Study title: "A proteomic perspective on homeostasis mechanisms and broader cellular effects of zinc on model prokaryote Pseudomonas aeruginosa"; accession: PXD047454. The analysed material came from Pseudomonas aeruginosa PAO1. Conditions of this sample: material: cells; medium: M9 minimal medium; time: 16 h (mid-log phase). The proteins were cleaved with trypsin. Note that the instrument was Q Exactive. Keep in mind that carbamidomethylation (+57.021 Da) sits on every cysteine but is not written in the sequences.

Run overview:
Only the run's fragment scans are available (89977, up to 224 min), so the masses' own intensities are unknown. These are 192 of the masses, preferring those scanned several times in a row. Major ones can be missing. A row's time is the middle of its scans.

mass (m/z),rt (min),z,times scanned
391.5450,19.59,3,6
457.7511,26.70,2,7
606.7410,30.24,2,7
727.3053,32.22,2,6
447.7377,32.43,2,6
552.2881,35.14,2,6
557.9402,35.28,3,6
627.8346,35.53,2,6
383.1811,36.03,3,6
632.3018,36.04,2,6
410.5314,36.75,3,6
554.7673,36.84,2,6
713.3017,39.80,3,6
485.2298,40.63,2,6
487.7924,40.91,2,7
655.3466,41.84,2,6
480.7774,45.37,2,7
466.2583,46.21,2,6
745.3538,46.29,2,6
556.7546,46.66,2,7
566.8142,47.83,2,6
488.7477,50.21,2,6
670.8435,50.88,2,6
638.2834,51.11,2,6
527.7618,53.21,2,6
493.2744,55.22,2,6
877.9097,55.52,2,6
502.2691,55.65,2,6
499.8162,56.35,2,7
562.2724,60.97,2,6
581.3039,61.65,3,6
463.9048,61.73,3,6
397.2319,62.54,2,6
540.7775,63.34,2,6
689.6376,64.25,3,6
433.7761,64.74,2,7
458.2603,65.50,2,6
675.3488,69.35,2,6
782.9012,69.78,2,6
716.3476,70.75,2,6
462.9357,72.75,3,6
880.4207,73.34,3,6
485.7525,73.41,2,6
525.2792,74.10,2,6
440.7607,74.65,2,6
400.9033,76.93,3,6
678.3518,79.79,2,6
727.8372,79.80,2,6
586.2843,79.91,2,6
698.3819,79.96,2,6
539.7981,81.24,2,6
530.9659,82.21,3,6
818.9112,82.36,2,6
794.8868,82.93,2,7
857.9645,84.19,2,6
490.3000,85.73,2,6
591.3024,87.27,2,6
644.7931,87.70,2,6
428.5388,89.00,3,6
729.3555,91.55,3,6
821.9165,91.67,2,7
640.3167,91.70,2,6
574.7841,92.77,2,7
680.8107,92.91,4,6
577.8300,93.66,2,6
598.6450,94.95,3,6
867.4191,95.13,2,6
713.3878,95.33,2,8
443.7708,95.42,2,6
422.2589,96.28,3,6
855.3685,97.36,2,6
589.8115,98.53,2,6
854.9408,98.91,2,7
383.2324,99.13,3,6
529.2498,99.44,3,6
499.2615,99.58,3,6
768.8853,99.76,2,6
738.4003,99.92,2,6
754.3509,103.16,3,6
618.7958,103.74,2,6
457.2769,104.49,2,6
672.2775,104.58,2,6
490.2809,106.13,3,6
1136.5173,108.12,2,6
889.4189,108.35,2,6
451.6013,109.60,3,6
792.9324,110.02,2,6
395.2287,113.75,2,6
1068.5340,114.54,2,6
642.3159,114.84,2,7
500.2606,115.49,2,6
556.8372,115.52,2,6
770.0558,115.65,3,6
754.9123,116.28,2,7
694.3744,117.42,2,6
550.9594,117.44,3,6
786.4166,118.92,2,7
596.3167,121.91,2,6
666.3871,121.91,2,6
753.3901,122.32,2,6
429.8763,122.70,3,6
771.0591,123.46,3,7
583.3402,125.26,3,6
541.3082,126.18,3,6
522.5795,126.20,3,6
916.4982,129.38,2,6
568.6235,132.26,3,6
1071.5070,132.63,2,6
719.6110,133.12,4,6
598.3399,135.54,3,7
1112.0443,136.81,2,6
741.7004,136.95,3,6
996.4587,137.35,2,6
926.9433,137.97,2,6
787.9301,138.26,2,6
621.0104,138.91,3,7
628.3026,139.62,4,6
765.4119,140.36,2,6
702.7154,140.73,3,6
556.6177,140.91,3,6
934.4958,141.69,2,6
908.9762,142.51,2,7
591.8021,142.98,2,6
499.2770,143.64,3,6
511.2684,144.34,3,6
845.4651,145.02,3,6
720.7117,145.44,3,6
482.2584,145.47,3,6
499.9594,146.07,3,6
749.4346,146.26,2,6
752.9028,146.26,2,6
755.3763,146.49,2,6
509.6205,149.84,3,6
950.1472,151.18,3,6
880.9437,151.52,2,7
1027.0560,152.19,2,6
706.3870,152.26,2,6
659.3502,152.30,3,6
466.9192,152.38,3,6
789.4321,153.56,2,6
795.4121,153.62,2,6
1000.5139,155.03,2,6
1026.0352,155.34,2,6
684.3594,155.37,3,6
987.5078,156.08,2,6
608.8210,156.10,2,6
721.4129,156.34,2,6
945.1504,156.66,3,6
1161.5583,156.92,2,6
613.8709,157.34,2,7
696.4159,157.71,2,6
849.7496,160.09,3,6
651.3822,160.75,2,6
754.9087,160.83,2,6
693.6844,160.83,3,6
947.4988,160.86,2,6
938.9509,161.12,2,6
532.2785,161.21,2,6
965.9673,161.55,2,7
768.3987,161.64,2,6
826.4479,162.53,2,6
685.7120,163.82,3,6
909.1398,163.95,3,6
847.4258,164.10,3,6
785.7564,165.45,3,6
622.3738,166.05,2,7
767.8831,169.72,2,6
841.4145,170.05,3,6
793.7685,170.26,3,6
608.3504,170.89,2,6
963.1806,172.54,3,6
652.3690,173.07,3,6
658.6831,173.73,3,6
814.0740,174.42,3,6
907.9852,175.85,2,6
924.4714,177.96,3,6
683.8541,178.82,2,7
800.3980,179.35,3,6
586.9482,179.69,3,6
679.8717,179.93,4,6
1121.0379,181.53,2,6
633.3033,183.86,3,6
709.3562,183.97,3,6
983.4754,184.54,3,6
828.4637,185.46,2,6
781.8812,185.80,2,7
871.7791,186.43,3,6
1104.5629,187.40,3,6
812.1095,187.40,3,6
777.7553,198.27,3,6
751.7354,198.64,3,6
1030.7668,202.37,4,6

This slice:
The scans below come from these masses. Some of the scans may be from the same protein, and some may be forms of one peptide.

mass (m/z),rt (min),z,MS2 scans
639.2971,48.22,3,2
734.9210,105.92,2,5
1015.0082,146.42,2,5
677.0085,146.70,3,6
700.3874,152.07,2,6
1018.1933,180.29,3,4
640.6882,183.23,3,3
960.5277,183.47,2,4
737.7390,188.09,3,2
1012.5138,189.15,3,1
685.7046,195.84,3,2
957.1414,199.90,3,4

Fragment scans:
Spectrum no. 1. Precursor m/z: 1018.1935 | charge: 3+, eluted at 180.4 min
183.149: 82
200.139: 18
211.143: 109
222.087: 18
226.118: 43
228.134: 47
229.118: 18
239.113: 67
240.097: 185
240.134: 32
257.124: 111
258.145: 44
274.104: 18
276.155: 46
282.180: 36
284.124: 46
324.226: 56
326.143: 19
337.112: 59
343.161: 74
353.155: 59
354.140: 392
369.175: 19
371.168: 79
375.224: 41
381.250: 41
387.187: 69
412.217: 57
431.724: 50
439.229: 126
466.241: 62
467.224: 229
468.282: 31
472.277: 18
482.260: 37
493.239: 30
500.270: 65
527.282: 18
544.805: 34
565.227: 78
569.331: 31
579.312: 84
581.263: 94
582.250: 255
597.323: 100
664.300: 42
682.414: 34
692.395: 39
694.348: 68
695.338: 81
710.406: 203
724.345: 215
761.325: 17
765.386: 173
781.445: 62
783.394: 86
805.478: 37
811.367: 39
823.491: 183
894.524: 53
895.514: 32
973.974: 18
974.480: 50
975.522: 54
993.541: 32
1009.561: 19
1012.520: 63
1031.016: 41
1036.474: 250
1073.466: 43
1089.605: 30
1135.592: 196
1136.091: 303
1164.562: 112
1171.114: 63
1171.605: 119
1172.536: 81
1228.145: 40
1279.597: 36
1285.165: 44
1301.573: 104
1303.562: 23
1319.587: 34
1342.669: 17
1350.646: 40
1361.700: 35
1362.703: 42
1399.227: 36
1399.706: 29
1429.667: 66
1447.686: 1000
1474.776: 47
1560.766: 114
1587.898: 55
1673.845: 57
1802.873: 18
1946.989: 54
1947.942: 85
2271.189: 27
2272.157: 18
Peaks accounted for: int. PL-CO (183.15), int. NL-CO (200.14), int. PL (211.14), int. PQ (226.12), int. NL (228.13), int. LD (229.12), b2-H2O (239.11), b2-NH3 (240.10), b2 (257.12), y2-H2O (258.15), int. GSE (274.10), y2 (276.16), int. LAP (282.18), int. PAD (284.12), int. PLL (324.23), int. NLD (343.16), b3-H2O (353.16), b3-NH3 (354.14), b3 (371.17), y3 (375.22), int. PLLG (381.25), int. LGSE (387.19), int. PADK (412.22), b4-H2O (466.24), b4-NH3 (467.22), int. PLLGS (468.28), b5-H2O (581.26), b5-NH3 (582.25), int. PLLGSE (597.32), y5 (664.30), b6-H2O (694.35), b6-NH3 (695.34), y12++ (724.35), int. PQFCEV (761.33), b7-H2O (765.39), b7 (783.39), y6 (811.37), y17++ (973.97), b9-H2O (975.52), b9 (993.54), prec-NH3+++ (1012.52), y8 (1036.47), b10-NH3 (1089.61), y20++ (1135.59), y20++ isotope (1136.09), y9 (1164.56), y21++ (1171.11), y10 (1279.60), y23++ (1285.17), y11 (1350.65), b13-H2O (1361.70), b13-NH3 (1362.70), y12-H2O (1429.67), y12 (1447.69), b14-H2O (1474.78), y13 (1560.77), b15-H2O (1587.90), y14 (1673.85), y15 (1802.87), y17 (1946.99)
Best candidate: QQNLDLAPLLGSELIPADKPQFCEVEK (high, 99%)
From: Glutamate synthase [NADPH] large chain (gltB, Q9HUD5)

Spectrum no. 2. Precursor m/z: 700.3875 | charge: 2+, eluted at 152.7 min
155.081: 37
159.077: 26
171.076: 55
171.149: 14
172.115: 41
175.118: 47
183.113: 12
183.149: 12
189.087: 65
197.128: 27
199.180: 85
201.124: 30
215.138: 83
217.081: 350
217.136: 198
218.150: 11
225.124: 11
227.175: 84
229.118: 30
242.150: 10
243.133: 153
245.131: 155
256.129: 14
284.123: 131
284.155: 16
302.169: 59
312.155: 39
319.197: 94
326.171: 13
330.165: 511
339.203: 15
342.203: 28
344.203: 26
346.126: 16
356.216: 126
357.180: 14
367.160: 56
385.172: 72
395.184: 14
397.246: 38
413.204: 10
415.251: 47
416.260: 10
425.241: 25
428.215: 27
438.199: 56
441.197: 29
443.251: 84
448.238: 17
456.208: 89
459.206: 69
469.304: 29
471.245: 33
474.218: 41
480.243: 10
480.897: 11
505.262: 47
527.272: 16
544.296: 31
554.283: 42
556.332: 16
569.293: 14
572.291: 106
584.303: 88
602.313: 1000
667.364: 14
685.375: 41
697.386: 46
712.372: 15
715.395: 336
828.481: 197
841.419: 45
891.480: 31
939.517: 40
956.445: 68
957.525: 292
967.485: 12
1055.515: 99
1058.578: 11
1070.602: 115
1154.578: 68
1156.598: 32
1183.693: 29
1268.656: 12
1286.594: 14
Peaks accounted for: int. PG (155.08), a2 (189.09), int. LL-CO (199.18), y2-NH3 (201.12), int. LE-CO (215.14), b2 (217.08), y2 (218.15), int. LE-H2O (225.12), int. LL (227.18), int. DL (229.12), int. LE (243.13), int. PGE (284.12), a3 (302.17), b3-H2O (312.16), y3 (319.20), b3 (330.17), int. DLL (342.20), int. LLE (356.22), int. PGET (385.17), a4 (415.25), b4-H2O (425.24), b4 (443.25), y4 (448.24), int. PGETA (456.21), int. LLEI (469.30), int. DLLE (471.25), y5 (505.26), a5 (544.30), b5-H2O (554.28), b5 (572.29), y6-H2O (584.30), y6 (602.31), b6-H2O (667.36), b6 (685.38), y7-H2O (697.39), y7 (715.40), y8 (828.48), y9-H2O (939.52), y9 (957.53), y10 (1070.60), y11 (1183.69)
Best candidate: TDLLEILPGETAK (high, 99%)
From: Glutamate synthase [NADPH] large chain (gltB, Q9HUD5)
Another precursor seems to contribute: MLVVDENFYLR (2+), giving y1 (175.12), b2 (245.13), b3 (344.20), y5 (712.37), y6 (841.42), y7 (956.45), y8 (1055.52), y9 (1154.58)

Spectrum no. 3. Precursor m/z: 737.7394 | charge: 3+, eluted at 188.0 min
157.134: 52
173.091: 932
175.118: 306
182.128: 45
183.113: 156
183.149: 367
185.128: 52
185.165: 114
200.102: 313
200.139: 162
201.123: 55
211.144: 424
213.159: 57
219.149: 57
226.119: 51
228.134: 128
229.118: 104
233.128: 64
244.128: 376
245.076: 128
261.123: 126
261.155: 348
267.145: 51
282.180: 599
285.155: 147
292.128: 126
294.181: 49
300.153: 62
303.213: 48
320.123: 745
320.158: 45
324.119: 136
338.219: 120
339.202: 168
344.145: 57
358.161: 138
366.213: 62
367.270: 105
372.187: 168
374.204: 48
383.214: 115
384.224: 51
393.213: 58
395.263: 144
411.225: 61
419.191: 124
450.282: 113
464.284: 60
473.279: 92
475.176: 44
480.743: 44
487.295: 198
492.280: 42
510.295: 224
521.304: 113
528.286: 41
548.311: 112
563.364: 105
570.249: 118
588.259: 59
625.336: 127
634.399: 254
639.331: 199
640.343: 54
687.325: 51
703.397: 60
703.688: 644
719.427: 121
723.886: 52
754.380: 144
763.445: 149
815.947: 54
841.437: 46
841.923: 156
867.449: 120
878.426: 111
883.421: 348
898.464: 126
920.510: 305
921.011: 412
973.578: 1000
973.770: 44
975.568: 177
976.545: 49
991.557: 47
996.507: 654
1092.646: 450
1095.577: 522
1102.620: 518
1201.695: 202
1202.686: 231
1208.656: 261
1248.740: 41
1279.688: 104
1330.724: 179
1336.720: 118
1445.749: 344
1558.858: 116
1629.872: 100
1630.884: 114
Peaks accounted for: b2 (173.09), y1 (175.12), b3-H2O (226.12), b3 (244.13), int. PLA (282.18), int. ALD (300.15), y2 (303.21), int. QPL (339.20), int. DEV (344.15), int. LDE (358.16), b4 (372.19), int. PLAL (395.26), int. PLEA (411.23), y3 (450.28), y8++ (487.30), y4 (563.36), y5 (634.40), int. PLALDE (639.33), y6 (763.45), y16++ (920.51), y16++ isotope (921.01), y8 (973.58), y9 (1102.62), y10 (1201.70), y11 (1330.72), y12 (1445.75), y13 (1558.86), y14 (1629.87), y14 isotope (1630.88)
Best candidate: TAAQPLALDEVEPLEAIFKR (high, 99%)
From: Glutamate synthase [NADPH] large chain (gltB, Q9HUD5)
Another precursor seems to contribute: DGFVLSDGSGALVLEELEHAR (3+), giving b3 (320.12), y3 (383.21), b4 (419.19), y5 (625.34), y6 (754.38), y7 (883.42), y8 (996.51), y9 (1095.58), y10 (1208.66), y11 (1279.69), y12 (1336.72)

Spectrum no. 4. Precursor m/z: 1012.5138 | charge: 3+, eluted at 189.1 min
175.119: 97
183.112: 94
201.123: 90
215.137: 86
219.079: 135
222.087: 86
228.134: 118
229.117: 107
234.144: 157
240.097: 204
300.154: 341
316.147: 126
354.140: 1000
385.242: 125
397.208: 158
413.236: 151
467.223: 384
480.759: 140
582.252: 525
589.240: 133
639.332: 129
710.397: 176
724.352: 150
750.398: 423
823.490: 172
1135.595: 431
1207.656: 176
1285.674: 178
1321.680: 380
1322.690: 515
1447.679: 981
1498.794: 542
Compared with scan 1, this peptide measures about 17.04 Da lighter. Shared peaks include scan 1's y12, y12++ and y20++.
Peaks accounted for: int. LD-CO (201.12), b2-H2O (222.09), int. NL (228.13), int. LD (229.12), b2 (240.10), int. DLA (300.15), b3 (354.14), int. DLAP (397.21), int. LDLA (413.24), b4 (467.22), b5 (582.25), y12++ (724.35), y20++ (1135.60), y12 (1447.68)
Best candidate: (pyro)-QQNLDLAPLLGSELIPADKPQFCEVEK (low, 60%)
From: Glutamate synthase [NADPH] large chain (gltB, Q9HUD5), if the peptide is right

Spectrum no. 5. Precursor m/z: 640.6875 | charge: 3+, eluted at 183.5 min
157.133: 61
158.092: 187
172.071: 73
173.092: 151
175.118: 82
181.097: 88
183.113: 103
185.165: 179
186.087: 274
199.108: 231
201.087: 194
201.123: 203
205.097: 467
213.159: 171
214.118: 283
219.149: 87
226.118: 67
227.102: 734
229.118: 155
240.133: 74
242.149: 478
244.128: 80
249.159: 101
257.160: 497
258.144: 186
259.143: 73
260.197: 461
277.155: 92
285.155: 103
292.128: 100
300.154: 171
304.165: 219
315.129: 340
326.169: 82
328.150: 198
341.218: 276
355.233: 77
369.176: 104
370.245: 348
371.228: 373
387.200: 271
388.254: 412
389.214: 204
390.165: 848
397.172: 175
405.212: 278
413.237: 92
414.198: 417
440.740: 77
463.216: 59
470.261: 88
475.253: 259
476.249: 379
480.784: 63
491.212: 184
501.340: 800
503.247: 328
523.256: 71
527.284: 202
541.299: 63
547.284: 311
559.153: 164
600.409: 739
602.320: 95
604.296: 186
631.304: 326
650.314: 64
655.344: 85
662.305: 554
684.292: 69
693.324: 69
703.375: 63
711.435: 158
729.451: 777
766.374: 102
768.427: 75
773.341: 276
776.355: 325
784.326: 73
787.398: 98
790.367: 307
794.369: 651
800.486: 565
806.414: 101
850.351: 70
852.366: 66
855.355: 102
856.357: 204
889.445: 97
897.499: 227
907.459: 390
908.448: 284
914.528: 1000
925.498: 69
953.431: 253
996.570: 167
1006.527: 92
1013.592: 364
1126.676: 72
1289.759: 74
Peaks accounted for: int. NA-CO (158.09), int. AE-CO (173.09), int. TP-H2O (181.10), int. VT-H2O (183.11), int. LV-CO (185.17), int. NA (186.09), int. TP (199.11), int. AE (201.09), int. VT (201.12), b2 (205.10), int. LV (213.16), int. VN (214.12), int. PE (227.10), int. EV (229.12), int. GVT-H2O (240.13), int. LQ (242.15), int. YL-CO (249.16), int. GVT (258.14), y2 (260.20), int. YL (277.16), int. VNA (285.16), int. AEV (300.15), b3 (304.17), int. NAE (315.13), int. TPE (328.15), int. VLQ (341.22), int. LQI (355.23), y3-H2O (370.25), y3-NH3 (371.23), b4-H2O (387.20), y3 (388.25), int. PEY (390.17), b4 (405.21), int. AEVL (413.24), int. VNAE (414.20), int. EVLQ (470.26), int. TPEY (491.21), y4 (501.34), int. PEYL (503.25), y5 (600.41), int. PEYLV (602.32), b6 (631.30), y6-H2O (711.44), y6 (729.45), a7 (766.37), b7-H2O (776.36), b7 (794.37), y7 (800.49), b8-H2O (889.45), y8-NH3 (897.50), b8 (907.46), y8 (914.53), y9-NH3 (996.57), b9 (1006.53), y9 (1013.59), y10 (1126.68), y11 (1289.76)
Best candidate: FGVTPEYLVNAEVLQIK (high, 99%)
From: Glutamate synthase [NADPH] large chain (gltB, Q9HUD5)

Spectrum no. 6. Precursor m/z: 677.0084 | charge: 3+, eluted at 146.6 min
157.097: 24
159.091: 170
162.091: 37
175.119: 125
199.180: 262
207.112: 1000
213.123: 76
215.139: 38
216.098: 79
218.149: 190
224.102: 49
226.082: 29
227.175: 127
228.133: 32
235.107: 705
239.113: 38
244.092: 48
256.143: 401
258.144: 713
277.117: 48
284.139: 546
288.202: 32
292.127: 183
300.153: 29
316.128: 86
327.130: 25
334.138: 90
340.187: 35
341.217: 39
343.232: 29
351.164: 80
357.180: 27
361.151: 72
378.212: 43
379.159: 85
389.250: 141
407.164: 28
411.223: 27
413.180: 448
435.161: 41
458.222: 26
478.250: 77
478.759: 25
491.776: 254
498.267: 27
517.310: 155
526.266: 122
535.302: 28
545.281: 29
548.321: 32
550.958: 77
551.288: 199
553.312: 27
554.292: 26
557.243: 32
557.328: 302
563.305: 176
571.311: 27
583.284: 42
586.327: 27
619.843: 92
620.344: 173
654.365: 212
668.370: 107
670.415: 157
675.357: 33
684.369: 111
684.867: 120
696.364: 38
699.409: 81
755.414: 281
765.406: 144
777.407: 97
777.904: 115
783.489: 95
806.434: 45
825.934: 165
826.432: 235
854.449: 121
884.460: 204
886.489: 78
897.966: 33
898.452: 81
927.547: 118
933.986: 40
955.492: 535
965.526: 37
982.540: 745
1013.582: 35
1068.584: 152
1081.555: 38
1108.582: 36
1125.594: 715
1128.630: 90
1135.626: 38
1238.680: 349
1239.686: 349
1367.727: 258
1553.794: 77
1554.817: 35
Peaks accounted for: imm. W (159.09), y1 (175.12), a2 (207.11), int. TL (215.14), int. AGS (216.10), b2 (235.11), int. TH (239.11), int. PW-CO (256.14), int. PW (284.14), y2 (288.20), b3 (292.13), int. ELG (300.15), int. WE (316.13), a4 (351.16), b4-H2O (361.15), y6++ (378.21), b4 (379.16), y3 (389.25), int. PWE (413.18), y8++ (478.25), y4 (517.31), int. PWEL (526.27), y10-H2O++ (554.29), y10++ (563.31), int. PWELG (583.28), y11++ (619.84), y5 (654.37), y12-H2O++ (675.36), y12++ (684.37), y12++ isotope (684.87), y6 (755.41), y13++ (777.41), y13++ isotope (777.90), y14++ (825.93), y14++ isotope (826.43), y7 (884.46), y16++ (897.97), y8 (955.49), y9 (1068.58), y10-NH3 (1108.58), y10 (1125.59), y11 (1238.68), y11 isotope (1239.69), y12 (1367.73), y13 (1553.79)
Best candidate: YAGSPWELGLAETHQTLR (high, 99%)
From: Glutamate synthase [NADPH] large chain (gltB, Q9HUD5)

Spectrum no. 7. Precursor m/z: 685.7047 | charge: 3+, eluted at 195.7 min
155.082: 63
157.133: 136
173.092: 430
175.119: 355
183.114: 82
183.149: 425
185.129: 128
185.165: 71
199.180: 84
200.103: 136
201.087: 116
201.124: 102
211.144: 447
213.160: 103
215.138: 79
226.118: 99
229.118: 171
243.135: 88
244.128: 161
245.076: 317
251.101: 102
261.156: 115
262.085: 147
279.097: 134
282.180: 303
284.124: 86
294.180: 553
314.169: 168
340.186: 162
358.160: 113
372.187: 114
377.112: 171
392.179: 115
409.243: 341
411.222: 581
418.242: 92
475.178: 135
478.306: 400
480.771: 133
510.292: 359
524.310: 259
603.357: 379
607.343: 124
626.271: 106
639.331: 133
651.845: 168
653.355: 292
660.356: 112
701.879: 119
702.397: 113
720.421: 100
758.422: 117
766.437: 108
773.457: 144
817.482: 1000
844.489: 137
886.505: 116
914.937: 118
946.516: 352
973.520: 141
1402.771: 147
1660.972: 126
Relative to scan 3, the neutral mass is about 156.10 Da lighter. Recurring here: scan 3's b2, b3 and b4. Moved by the same mass, divided by the ion's charge: that scan's y3 to 294.18 (y2 here), y5 to 478.31 (y4 here), y6 to 607.34 (y5 here), y8 to 817.48 (y7 here), y8++ to 409.24 (y7++ here).
Peaks accounted for: b2-H2O (155.08), b2 (173.09), b3-H2O (226.12), b3 (244.13), int. PLA (282.18), y2 (294.18), int. LEA (314.17), int. EPL (340.19), int. LDE (358.16), b4 (372.19), y7++ (409.24), int. PLEA (411.22), y4 (478.31), int. PLALD (510.29), y5 (607.34), int. PLALDE (639.33), b7 (653.36), y12++ (701.88), y6 (720.42), b8 (766.44), y7 (817.48), y8 (946.52), y12 (1402.77)
Best candidate: TAAQPLALDEVEPLEAIFK (high, 99%)
From: Glutamate synthase [NADPH] large chain (gltB, Q9HUD5)

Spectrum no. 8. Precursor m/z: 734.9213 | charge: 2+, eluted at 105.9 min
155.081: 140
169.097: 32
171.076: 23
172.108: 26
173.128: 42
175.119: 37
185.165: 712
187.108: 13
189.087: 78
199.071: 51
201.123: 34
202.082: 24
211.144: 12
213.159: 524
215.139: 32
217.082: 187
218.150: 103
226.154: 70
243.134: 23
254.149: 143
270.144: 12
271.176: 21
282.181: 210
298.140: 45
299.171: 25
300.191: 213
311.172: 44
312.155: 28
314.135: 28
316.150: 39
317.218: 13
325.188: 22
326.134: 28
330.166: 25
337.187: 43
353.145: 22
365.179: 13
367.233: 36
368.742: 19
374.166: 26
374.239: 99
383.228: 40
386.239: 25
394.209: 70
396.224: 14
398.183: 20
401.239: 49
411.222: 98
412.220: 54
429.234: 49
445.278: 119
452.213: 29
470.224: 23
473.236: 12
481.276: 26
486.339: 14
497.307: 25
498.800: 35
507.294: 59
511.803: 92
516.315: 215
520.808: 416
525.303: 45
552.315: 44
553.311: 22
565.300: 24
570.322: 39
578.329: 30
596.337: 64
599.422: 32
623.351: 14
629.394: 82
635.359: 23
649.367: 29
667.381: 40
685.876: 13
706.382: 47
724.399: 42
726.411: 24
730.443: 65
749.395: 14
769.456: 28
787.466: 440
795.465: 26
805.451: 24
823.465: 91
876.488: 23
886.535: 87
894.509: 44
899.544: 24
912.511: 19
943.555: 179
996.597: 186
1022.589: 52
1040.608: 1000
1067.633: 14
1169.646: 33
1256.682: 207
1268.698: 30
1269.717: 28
Peaks accounted for: int. PG (155.08), int. VS-H2O (169.10), a2 (185.17), int. VS (187.11), int. SE-CO (189.09), int. SE-H2O (199.07), y2-NH3 (201.12), b2 (213.16), int. TI (215.14), int. SE (217.08), y2 (218.15), int. PGV (254.15), b3-H2O (282.18), int. VSE-H2O (298.14), int. AAGV (299.17), b3 (300.19), int. PGVG (311.17), int. SEP (314.14), int. VSE (316.15), y3 (317.22), y4 (374.24), a4 (401.24), b4-H2O (411.22), int. PGVGT (412.22), b4 (429.23), y5 (445.28), y12-H2O++ (511.80), y6 (516.32), y12++ (520.81), int. PGVGTI (525.30), b6-H2O (565.30), y7 (629.39), prec-NH3++ (726.41), y8 (730.44), y9-H2O (769.46), y9 (787.47), y10 (886.54), y11 (943.56), y12-H2O (1022.59), y12 (1040.61), y13 (1169.65), y14 (1256.68)
Best candidate: LVSEPGVGTIAAGVAK (high, 99%)
From: Glutamate synthase [NADPH] large chain (gltB, Q9HUD5)
Another precursor seems to contribute: VTSNAPYHLVLVR (2+), giving y1 (175.12), b5 (473.24), y4 (486.34), y5 (599.42), y7 (899.54), y8 (996.60), y9 (1067.63)

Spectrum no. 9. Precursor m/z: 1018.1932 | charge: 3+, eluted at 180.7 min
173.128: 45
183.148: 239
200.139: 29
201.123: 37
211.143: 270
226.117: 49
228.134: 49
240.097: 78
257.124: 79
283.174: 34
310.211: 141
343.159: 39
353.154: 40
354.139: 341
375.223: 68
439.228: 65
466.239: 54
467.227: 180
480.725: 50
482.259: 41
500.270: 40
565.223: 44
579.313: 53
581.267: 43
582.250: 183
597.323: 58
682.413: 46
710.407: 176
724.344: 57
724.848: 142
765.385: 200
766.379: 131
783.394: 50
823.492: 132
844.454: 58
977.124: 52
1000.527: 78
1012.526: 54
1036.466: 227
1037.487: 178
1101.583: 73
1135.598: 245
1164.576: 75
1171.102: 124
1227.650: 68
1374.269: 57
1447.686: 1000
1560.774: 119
The same precursor as scan 1 and at about the same time. The peaks in common include scan 1's y3, y8, y9, y12, y12++, y13, y20++ and y21++.
Peaks accounted for: int. PL-CO (183.15), int. NL-CO (200.14), int. PL (211.14), int. PQ (226.12), int. NL (228.13), b2-NH3 (240.10), b2 (257.12), int. NLD (343.16), b3-H2O (353.15), b3-NH3 (354.14), y3 (375.22), b4-H2O (466.24), b4-NH3 (467.23), b5-H2O (581.27), b5-NH3 (582.25), int. PLLGSE (597.32), y12++ (724.34), b7-H2O (765.39), b7-NH3 (766.38), b7 (783.39), b19-NH3++ (1000.53), prec-NH3+++ (1012.53), y8 (1036.47), y20++ (1135.60), y9 (1164.58), y21++ (1171.10), y22++ (1227.65), y12 (1447.69), y13 (1560.77)
Best candidate: QQNLDLAPLLGSELIPADKPQFCEVEK (fairly high, 90%)
From: Glutamate synthase [NADPH] large chain (gltB, Q9HUD5)

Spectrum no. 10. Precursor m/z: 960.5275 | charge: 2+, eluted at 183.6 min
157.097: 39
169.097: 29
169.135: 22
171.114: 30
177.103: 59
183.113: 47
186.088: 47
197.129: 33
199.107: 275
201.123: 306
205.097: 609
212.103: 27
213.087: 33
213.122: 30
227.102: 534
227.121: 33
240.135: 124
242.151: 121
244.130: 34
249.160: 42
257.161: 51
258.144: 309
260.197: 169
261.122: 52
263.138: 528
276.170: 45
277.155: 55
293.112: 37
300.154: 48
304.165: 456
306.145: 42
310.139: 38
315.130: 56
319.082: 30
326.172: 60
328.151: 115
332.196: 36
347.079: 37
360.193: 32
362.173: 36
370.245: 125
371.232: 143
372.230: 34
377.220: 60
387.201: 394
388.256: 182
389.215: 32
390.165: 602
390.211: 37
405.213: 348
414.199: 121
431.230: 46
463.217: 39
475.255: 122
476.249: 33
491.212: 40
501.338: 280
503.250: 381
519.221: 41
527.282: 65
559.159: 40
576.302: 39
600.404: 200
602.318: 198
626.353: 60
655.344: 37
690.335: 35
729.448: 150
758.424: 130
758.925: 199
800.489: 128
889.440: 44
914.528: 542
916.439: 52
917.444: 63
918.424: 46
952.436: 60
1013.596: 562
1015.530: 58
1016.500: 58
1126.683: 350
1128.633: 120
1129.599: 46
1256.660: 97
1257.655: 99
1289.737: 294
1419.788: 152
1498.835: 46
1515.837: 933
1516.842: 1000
Same neutral mass as scan 5, at another charge and at about the same time. The peaks in common include that scan's y4, y5, y6, y7, y8, y9, y10 and y11.
Peaks accounted for: int. GV (157.10), int. TP-CO (171.11), a2 (177.10), int. VT-H2O (183.11), int. NA (186.09), int. TP (199.11), int. VT (201.12), b2 (205.10), int. PE (227.10), int. GVT-H2O (240.14), int. LQ (242.15), int. YL-CO (249.16), int. GVT (258.14), y2 (260.20), a3 (276.17), int. YL (277.16), int. EY (293.11), int. AEV (300.15), b3 (304.17), int. TPE-H2O (310.14), int. NAE (315.13), int. TPE (328.15), y3-H2O (370.25), y3-NH3 (371.23), a4 (377.22), b4-H2O (387.20), y3 (388.26), int. PEY (390.17), b4 (405.21), int. VNAE (414.20), int. TPEY (491.21), y4 (501.34), int. PEYL (503.25), y5 (600.40), int. PEYLV (602.32), y6 (729.45), y13++ (758.42), y13++ isotope (758.93), y7 (800.49), b8-H2O (889.44), y8 (914.53), y9 (1013.60), y10 (1126.68), y11 (1289.74), y13 (1515.84), y13 isotope (1516.84)
Best candidate: FGVTPEYLVNAEVLQIK (high, 99%)
From: Glutamate synthase [NADPH] large chain (gltB, Q9HUD5)

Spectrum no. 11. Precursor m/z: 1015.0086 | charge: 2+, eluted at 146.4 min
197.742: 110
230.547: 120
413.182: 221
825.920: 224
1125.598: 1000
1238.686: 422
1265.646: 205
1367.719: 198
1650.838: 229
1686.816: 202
The same neutral mass as scan 6, in a different charge state and at about the same time. Recurring here: that scan's y10, y11, y12 and y14++.
Peaks accounted for: int. PWE (413.18), y14++ (825.92), y10 (1125.60), y11 (1238.69), y12 (1367.72), y14 (1650.84)
Best candidate: YAGSPWELGLAETHQTLR (low, 60%)
From: Glutamate synthase [NADPH] large chain (gltB, Q9HUD5), if the peptide is right

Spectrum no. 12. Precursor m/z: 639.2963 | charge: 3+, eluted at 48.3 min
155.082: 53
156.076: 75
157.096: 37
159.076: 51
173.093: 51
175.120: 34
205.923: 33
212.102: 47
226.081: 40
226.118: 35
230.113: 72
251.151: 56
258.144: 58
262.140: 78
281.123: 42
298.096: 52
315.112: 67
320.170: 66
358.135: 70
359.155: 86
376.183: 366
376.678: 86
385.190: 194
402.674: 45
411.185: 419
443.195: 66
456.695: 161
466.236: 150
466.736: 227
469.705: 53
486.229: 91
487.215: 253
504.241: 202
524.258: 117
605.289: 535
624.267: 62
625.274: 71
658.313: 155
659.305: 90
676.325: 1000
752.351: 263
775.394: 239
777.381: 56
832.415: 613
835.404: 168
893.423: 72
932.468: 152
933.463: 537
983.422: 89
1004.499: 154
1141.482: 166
Peaks accounted for: int. AT-H2O (155.08), int. GV (157.10), int. TG (159.08), int. AT (173.09), int. TQ-H2O (212.10), int. TQ (230.11), int. HL (251.15), int. TGV (258.14), y2 (262.14), int. CH (298.10), int. QND (358.14), y3-NH3 (359.16), y3 (376.18), b6++ (376.68), b3 (411.19), b7++ (456.70), y4-H2O (486.23), y4-NH3 (487.22), y4 (504.24), y5 (605.29), y6-H2O (658.31), y6-NH3 (659.31), y6 (676.33), b6 (752.35), y7 (775.39), y8 (832.42), y9 (933.46), b8 (983.42), y10 (1004.50), b10 (1141.48)
Best candidate: ICHLNNCATGVATQNDK (high, 99%)
From: Glutamate synthase [NADPH] large chain (gltB, Q9HUD5)

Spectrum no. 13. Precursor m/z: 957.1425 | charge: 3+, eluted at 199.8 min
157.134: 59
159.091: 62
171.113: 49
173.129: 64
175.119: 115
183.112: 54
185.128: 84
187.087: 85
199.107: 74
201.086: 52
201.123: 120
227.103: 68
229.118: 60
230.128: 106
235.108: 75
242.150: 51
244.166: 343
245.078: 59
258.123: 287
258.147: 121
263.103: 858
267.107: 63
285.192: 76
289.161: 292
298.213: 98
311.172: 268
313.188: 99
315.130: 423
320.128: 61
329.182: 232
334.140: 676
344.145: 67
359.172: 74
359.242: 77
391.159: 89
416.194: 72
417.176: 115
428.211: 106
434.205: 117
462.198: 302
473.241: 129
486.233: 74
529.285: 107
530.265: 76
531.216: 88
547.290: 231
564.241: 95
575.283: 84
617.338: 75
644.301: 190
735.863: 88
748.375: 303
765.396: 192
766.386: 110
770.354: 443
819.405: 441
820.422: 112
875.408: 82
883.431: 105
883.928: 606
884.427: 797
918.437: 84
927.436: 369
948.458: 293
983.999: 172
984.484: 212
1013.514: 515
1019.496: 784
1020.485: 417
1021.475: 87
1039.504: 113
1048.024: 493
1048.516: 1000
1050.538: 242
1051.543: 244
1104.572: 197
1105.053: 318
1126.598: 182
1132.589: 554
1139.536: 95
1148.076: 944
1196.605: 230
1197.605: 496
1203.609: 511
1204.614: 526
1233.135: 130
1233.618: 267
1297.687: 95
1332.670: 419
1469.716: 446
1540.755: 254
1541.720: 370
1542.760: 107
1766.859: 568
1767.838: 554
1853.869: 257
Peaks accounted for: int. AL-CO (157.13), int. GI (171.11), int. IS-CO (173.13), y1 (175.12), int. IS-H2O (183.11), int. AL (185.13), int. PE-CO (199.11), int. EA (201.09), int. IS (201.12), int. PE (227.10), a2 (235.11), int. AGI (242.15), int. GIS (258.15), b2 (263.10), int. HE (267.11), y3 (289.16), int. NTL-H2O (311.17), int. AAGI (313.19), int. DAAG (315.13), int. NTL (329.18), b3 (334.14), a5 (434.21), b5 (462.20), a6 (547.29), int. PEAHE (564.24), b6 (575.28), y6 (617.34), b7-H2O (644.30), y7 (748.38), y8 (819.41), y17-NH3++ (875.41), y17++ (883.93), y17++ isotope (884.43), y18-H2O++ (918.44), y18++ (927.44), y9 (948.46), y19++ (984.00), y10 (1019.50), y21-NH3++ (1039.50), y21++ (1048.02), y22++ (1104.57), y11 (1132.59), y23++ (1148.08), y12 (1203.61), y24++ (1204.61), y25++ (1233.14), y13 (1332.67), y14 (1469.72), y15 (1540.76), y17 (1766.86), y18 (1853.87)
Best candidate: FDAAGISLGALSPEAHEALAEAMNTLGGR (high, 99%)
From: Glutamate synthase [NADPH] large chain (gltB, Q9HUD5)

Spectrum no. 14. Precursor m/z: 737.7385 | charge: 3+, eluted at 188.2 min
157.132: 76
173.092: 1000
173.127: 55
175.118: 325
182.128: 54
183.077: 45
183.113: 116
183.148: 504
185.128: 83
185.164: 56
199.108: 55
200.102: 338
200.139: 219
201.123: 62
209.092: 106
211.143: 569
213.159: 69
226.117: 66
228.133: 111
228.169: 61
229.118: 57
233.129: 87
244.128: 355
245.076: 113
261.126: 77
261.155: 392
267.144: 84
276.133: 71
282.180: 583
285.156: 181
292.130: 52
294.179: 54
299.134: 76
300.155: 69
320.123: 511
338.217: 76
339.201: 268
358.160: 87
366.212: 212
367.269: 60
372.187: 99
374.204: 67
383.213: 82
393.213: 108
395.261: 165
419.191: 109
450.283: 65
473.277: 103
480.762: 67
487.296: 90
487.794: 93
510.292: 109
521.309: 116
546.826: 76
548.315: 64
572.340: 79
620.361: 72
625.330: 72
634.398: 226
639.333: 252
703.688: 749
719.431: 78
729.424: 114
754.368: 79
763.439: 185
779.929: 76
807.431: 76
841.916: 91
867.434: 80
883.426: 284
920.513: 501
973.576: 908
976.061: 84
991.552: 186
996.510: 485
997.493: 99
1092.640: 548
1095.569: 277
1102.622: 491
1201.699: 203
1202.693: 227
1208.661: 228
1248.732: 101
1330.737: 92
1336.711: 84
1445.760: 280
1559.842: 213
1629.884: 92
Same precursor as scan 3 and at about the same time. Recurring here: scan 3's y8, y8++, y9, y10, y11, y12, y14 and y16++.
Peaks accounted for: b2 (173.09), y1 (175.12), b3-H2O (226.12), b3 (244.13), int. PLA (282.18), int. ALD (300.16), int. QPL (339.20), int. LDE (358.16), b4 (372.19), int. PLAL (395.26), y3 (450.28), y8++ (487.30), y8++ isotope (487.79), int. PLALD (510.29), y5 (634.40), int. PLALDE (639.33), y6 (763.44), y13++ (779.93), y16++ (920.51), y8 (973.58), y9 (1102.62), y10 (1201.70), y10 isotope (1202.69), y11 (1330.74), y12 (1445.76), y14 (1629.88)
Best candidate: TAAQPLALDEVEPLEAIFKR (high, 99%)
From: Glutamate synthase [NADPH] large chain (gltB, Q9HUD5)
Another precursor seems to contribute: DGFVLSDGSGALVLEELEHAR (3+), giving b3 (320.12), y3 (383.21), b4 (419.19), y7 (883.43), y8 (996.51), y9 (1095.57), y10 (1208.66), y12 (1336.71)

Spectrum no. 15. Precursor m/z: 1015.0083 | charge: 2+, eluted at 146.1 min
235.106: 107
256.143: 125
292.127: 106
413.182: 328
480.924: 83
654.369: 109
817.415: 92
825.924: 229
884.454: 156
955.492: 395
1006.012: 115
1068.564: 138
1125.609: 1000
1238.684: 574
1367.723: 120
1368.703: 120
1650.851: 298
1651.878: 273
Same neutral mass as scan 6, in a different charge state and at about the same time. Recurring here: that scan's b3, y5, y7, y8, y9, y11, y12 and y14++.
Peaks accounted for: b2 (235.11), b3 (292.13), int. PWE (413.18), y5 (654.37), y14-NH3++ (817.42), y14++ (825.92), y7 (884.45), y8 (955.49), prec-H2O++ (1006.01), y9 (1068.56), y11 (1238.68), y12 (1367.72), y14 (1650.85)
Best candidate: YAGSPWELGLAETHQTLR (high, 99%)
From: Glutamate synthase [NADPH] large chain (gltB, Q9HUD5)

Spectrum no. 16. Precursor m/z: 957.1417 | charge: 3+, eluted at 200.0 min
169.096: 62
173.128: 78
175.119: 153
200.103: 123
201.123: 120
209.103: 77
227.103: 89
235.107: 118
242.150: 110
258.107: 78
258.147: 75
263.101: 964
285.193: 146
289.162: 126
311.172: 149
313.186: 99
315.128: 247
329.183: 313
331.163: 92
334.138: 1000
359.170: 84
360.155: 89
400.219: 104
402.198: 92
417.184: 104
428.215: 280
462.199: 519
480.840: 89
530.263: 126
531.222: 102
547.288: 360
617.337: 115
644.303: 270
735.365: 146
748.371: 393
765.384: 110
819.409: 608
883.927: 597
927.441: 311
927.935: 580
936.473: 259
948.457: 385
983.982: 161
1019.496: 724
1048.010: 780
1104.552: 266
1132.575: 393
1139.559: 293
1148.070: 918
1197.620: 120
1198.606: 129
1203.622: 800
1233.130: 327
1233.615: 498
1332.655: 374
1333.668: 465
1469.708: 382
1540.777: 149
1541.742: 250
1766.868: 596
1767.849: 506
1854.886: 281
Same precursor as scan 13 and at about the same time. Shared peaks include scan 13's y17, y17++, y18++, y19++, y21++, y22++, y23++ and y25++.
Peaks accounted for: int. IS-CO (173.13), y1 (175.12), int. AAG (200.10), int. IS (201.12), int. AH (209.10), int. PE (227.10), a2 (235.11), int. AGI (242.15), int. DAA (258.11), int. GIS (258.15), b2 (263.10), y3 (289.16), int. NTL-H2O (311.17), int. AAGI (313.19), int. DAAG (315.13), int. NTL (329.18), b3 (334.14), b5 (462.20), y6 (617.34), b7-H2O (644.30), y14++ (735.37), y7 (748.37), y8 (819.41), y17++ (883.93), y18++ (927.44), y18++ isotope (927.94), y9 (948.46), y19++ (983.98), y10 (1019.50), y21++ (1048.01), y22++ (1104.55), y11 (1132.58), y23-NH3++ (1139.56), y23++ (1148.07), y12 (1203.62), y25++ (1233.13), y13 (1332.66), y13 isotope (1333.67), y14 (1469.71), y15 (1540.78), y17 (1766.87)
Best candidate: FDAAGISLGALSPEAHEALAEAMNTLGGR (high, 99%)
From: Glutamate synthase [NADPH] large chain (gltB, Q9HUD5)

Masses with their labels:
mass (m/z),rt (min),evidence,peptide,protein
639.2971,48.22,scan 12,ICHLNNCATGVATQNDK,gltB
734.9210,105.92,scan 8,LVSEPGVGTIAAGVAK,gltB
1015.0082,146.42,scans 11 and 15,YAGSPWELGLAETHQTLR,gltB
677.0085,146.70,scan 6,YAGSPWELGLAETHQTLR,gltB
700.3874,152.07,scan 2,TDLLEILPGETAK,gltB
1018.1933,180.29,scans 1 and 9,QQNLDLAPLLGSELIPADKPQFCEVEK,gltB
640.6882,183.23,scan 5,FGVTPEYLVNAEVLQIK,gltB
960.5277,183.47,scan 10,FGVTPEYLVNAEVLQIK,gltB
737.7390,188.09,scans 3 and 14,TAAQPLALDEVEPLEAIFKR,gltB
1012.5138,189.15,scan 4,(pyro)-QQNLDLAPLLGSELIPADKPQFCEVEK (uncertain),"gltB, if the peptide is right"
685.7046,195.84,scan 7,TAAQPLALDEVEPLEAIFK,gltB
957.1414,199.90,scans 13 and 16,FDAAGISLGALSPEAHEALAEAMNTLGGR,gltB

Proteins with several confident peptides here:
- Scans 1, 2, 3, 5, 6, 7, 8, 9, 10, 12, 13, 14, 15 and 16: 9 peptides of Glutamate synthase [NADPH] large chain (gltB, Q9HUD5). These scans cover residues 837-885, 914-930, 999-1014, 1039-1056, 1106-1122 and 1165-1204 of its 1481 residues. Scans 4 and 11 may belong here too.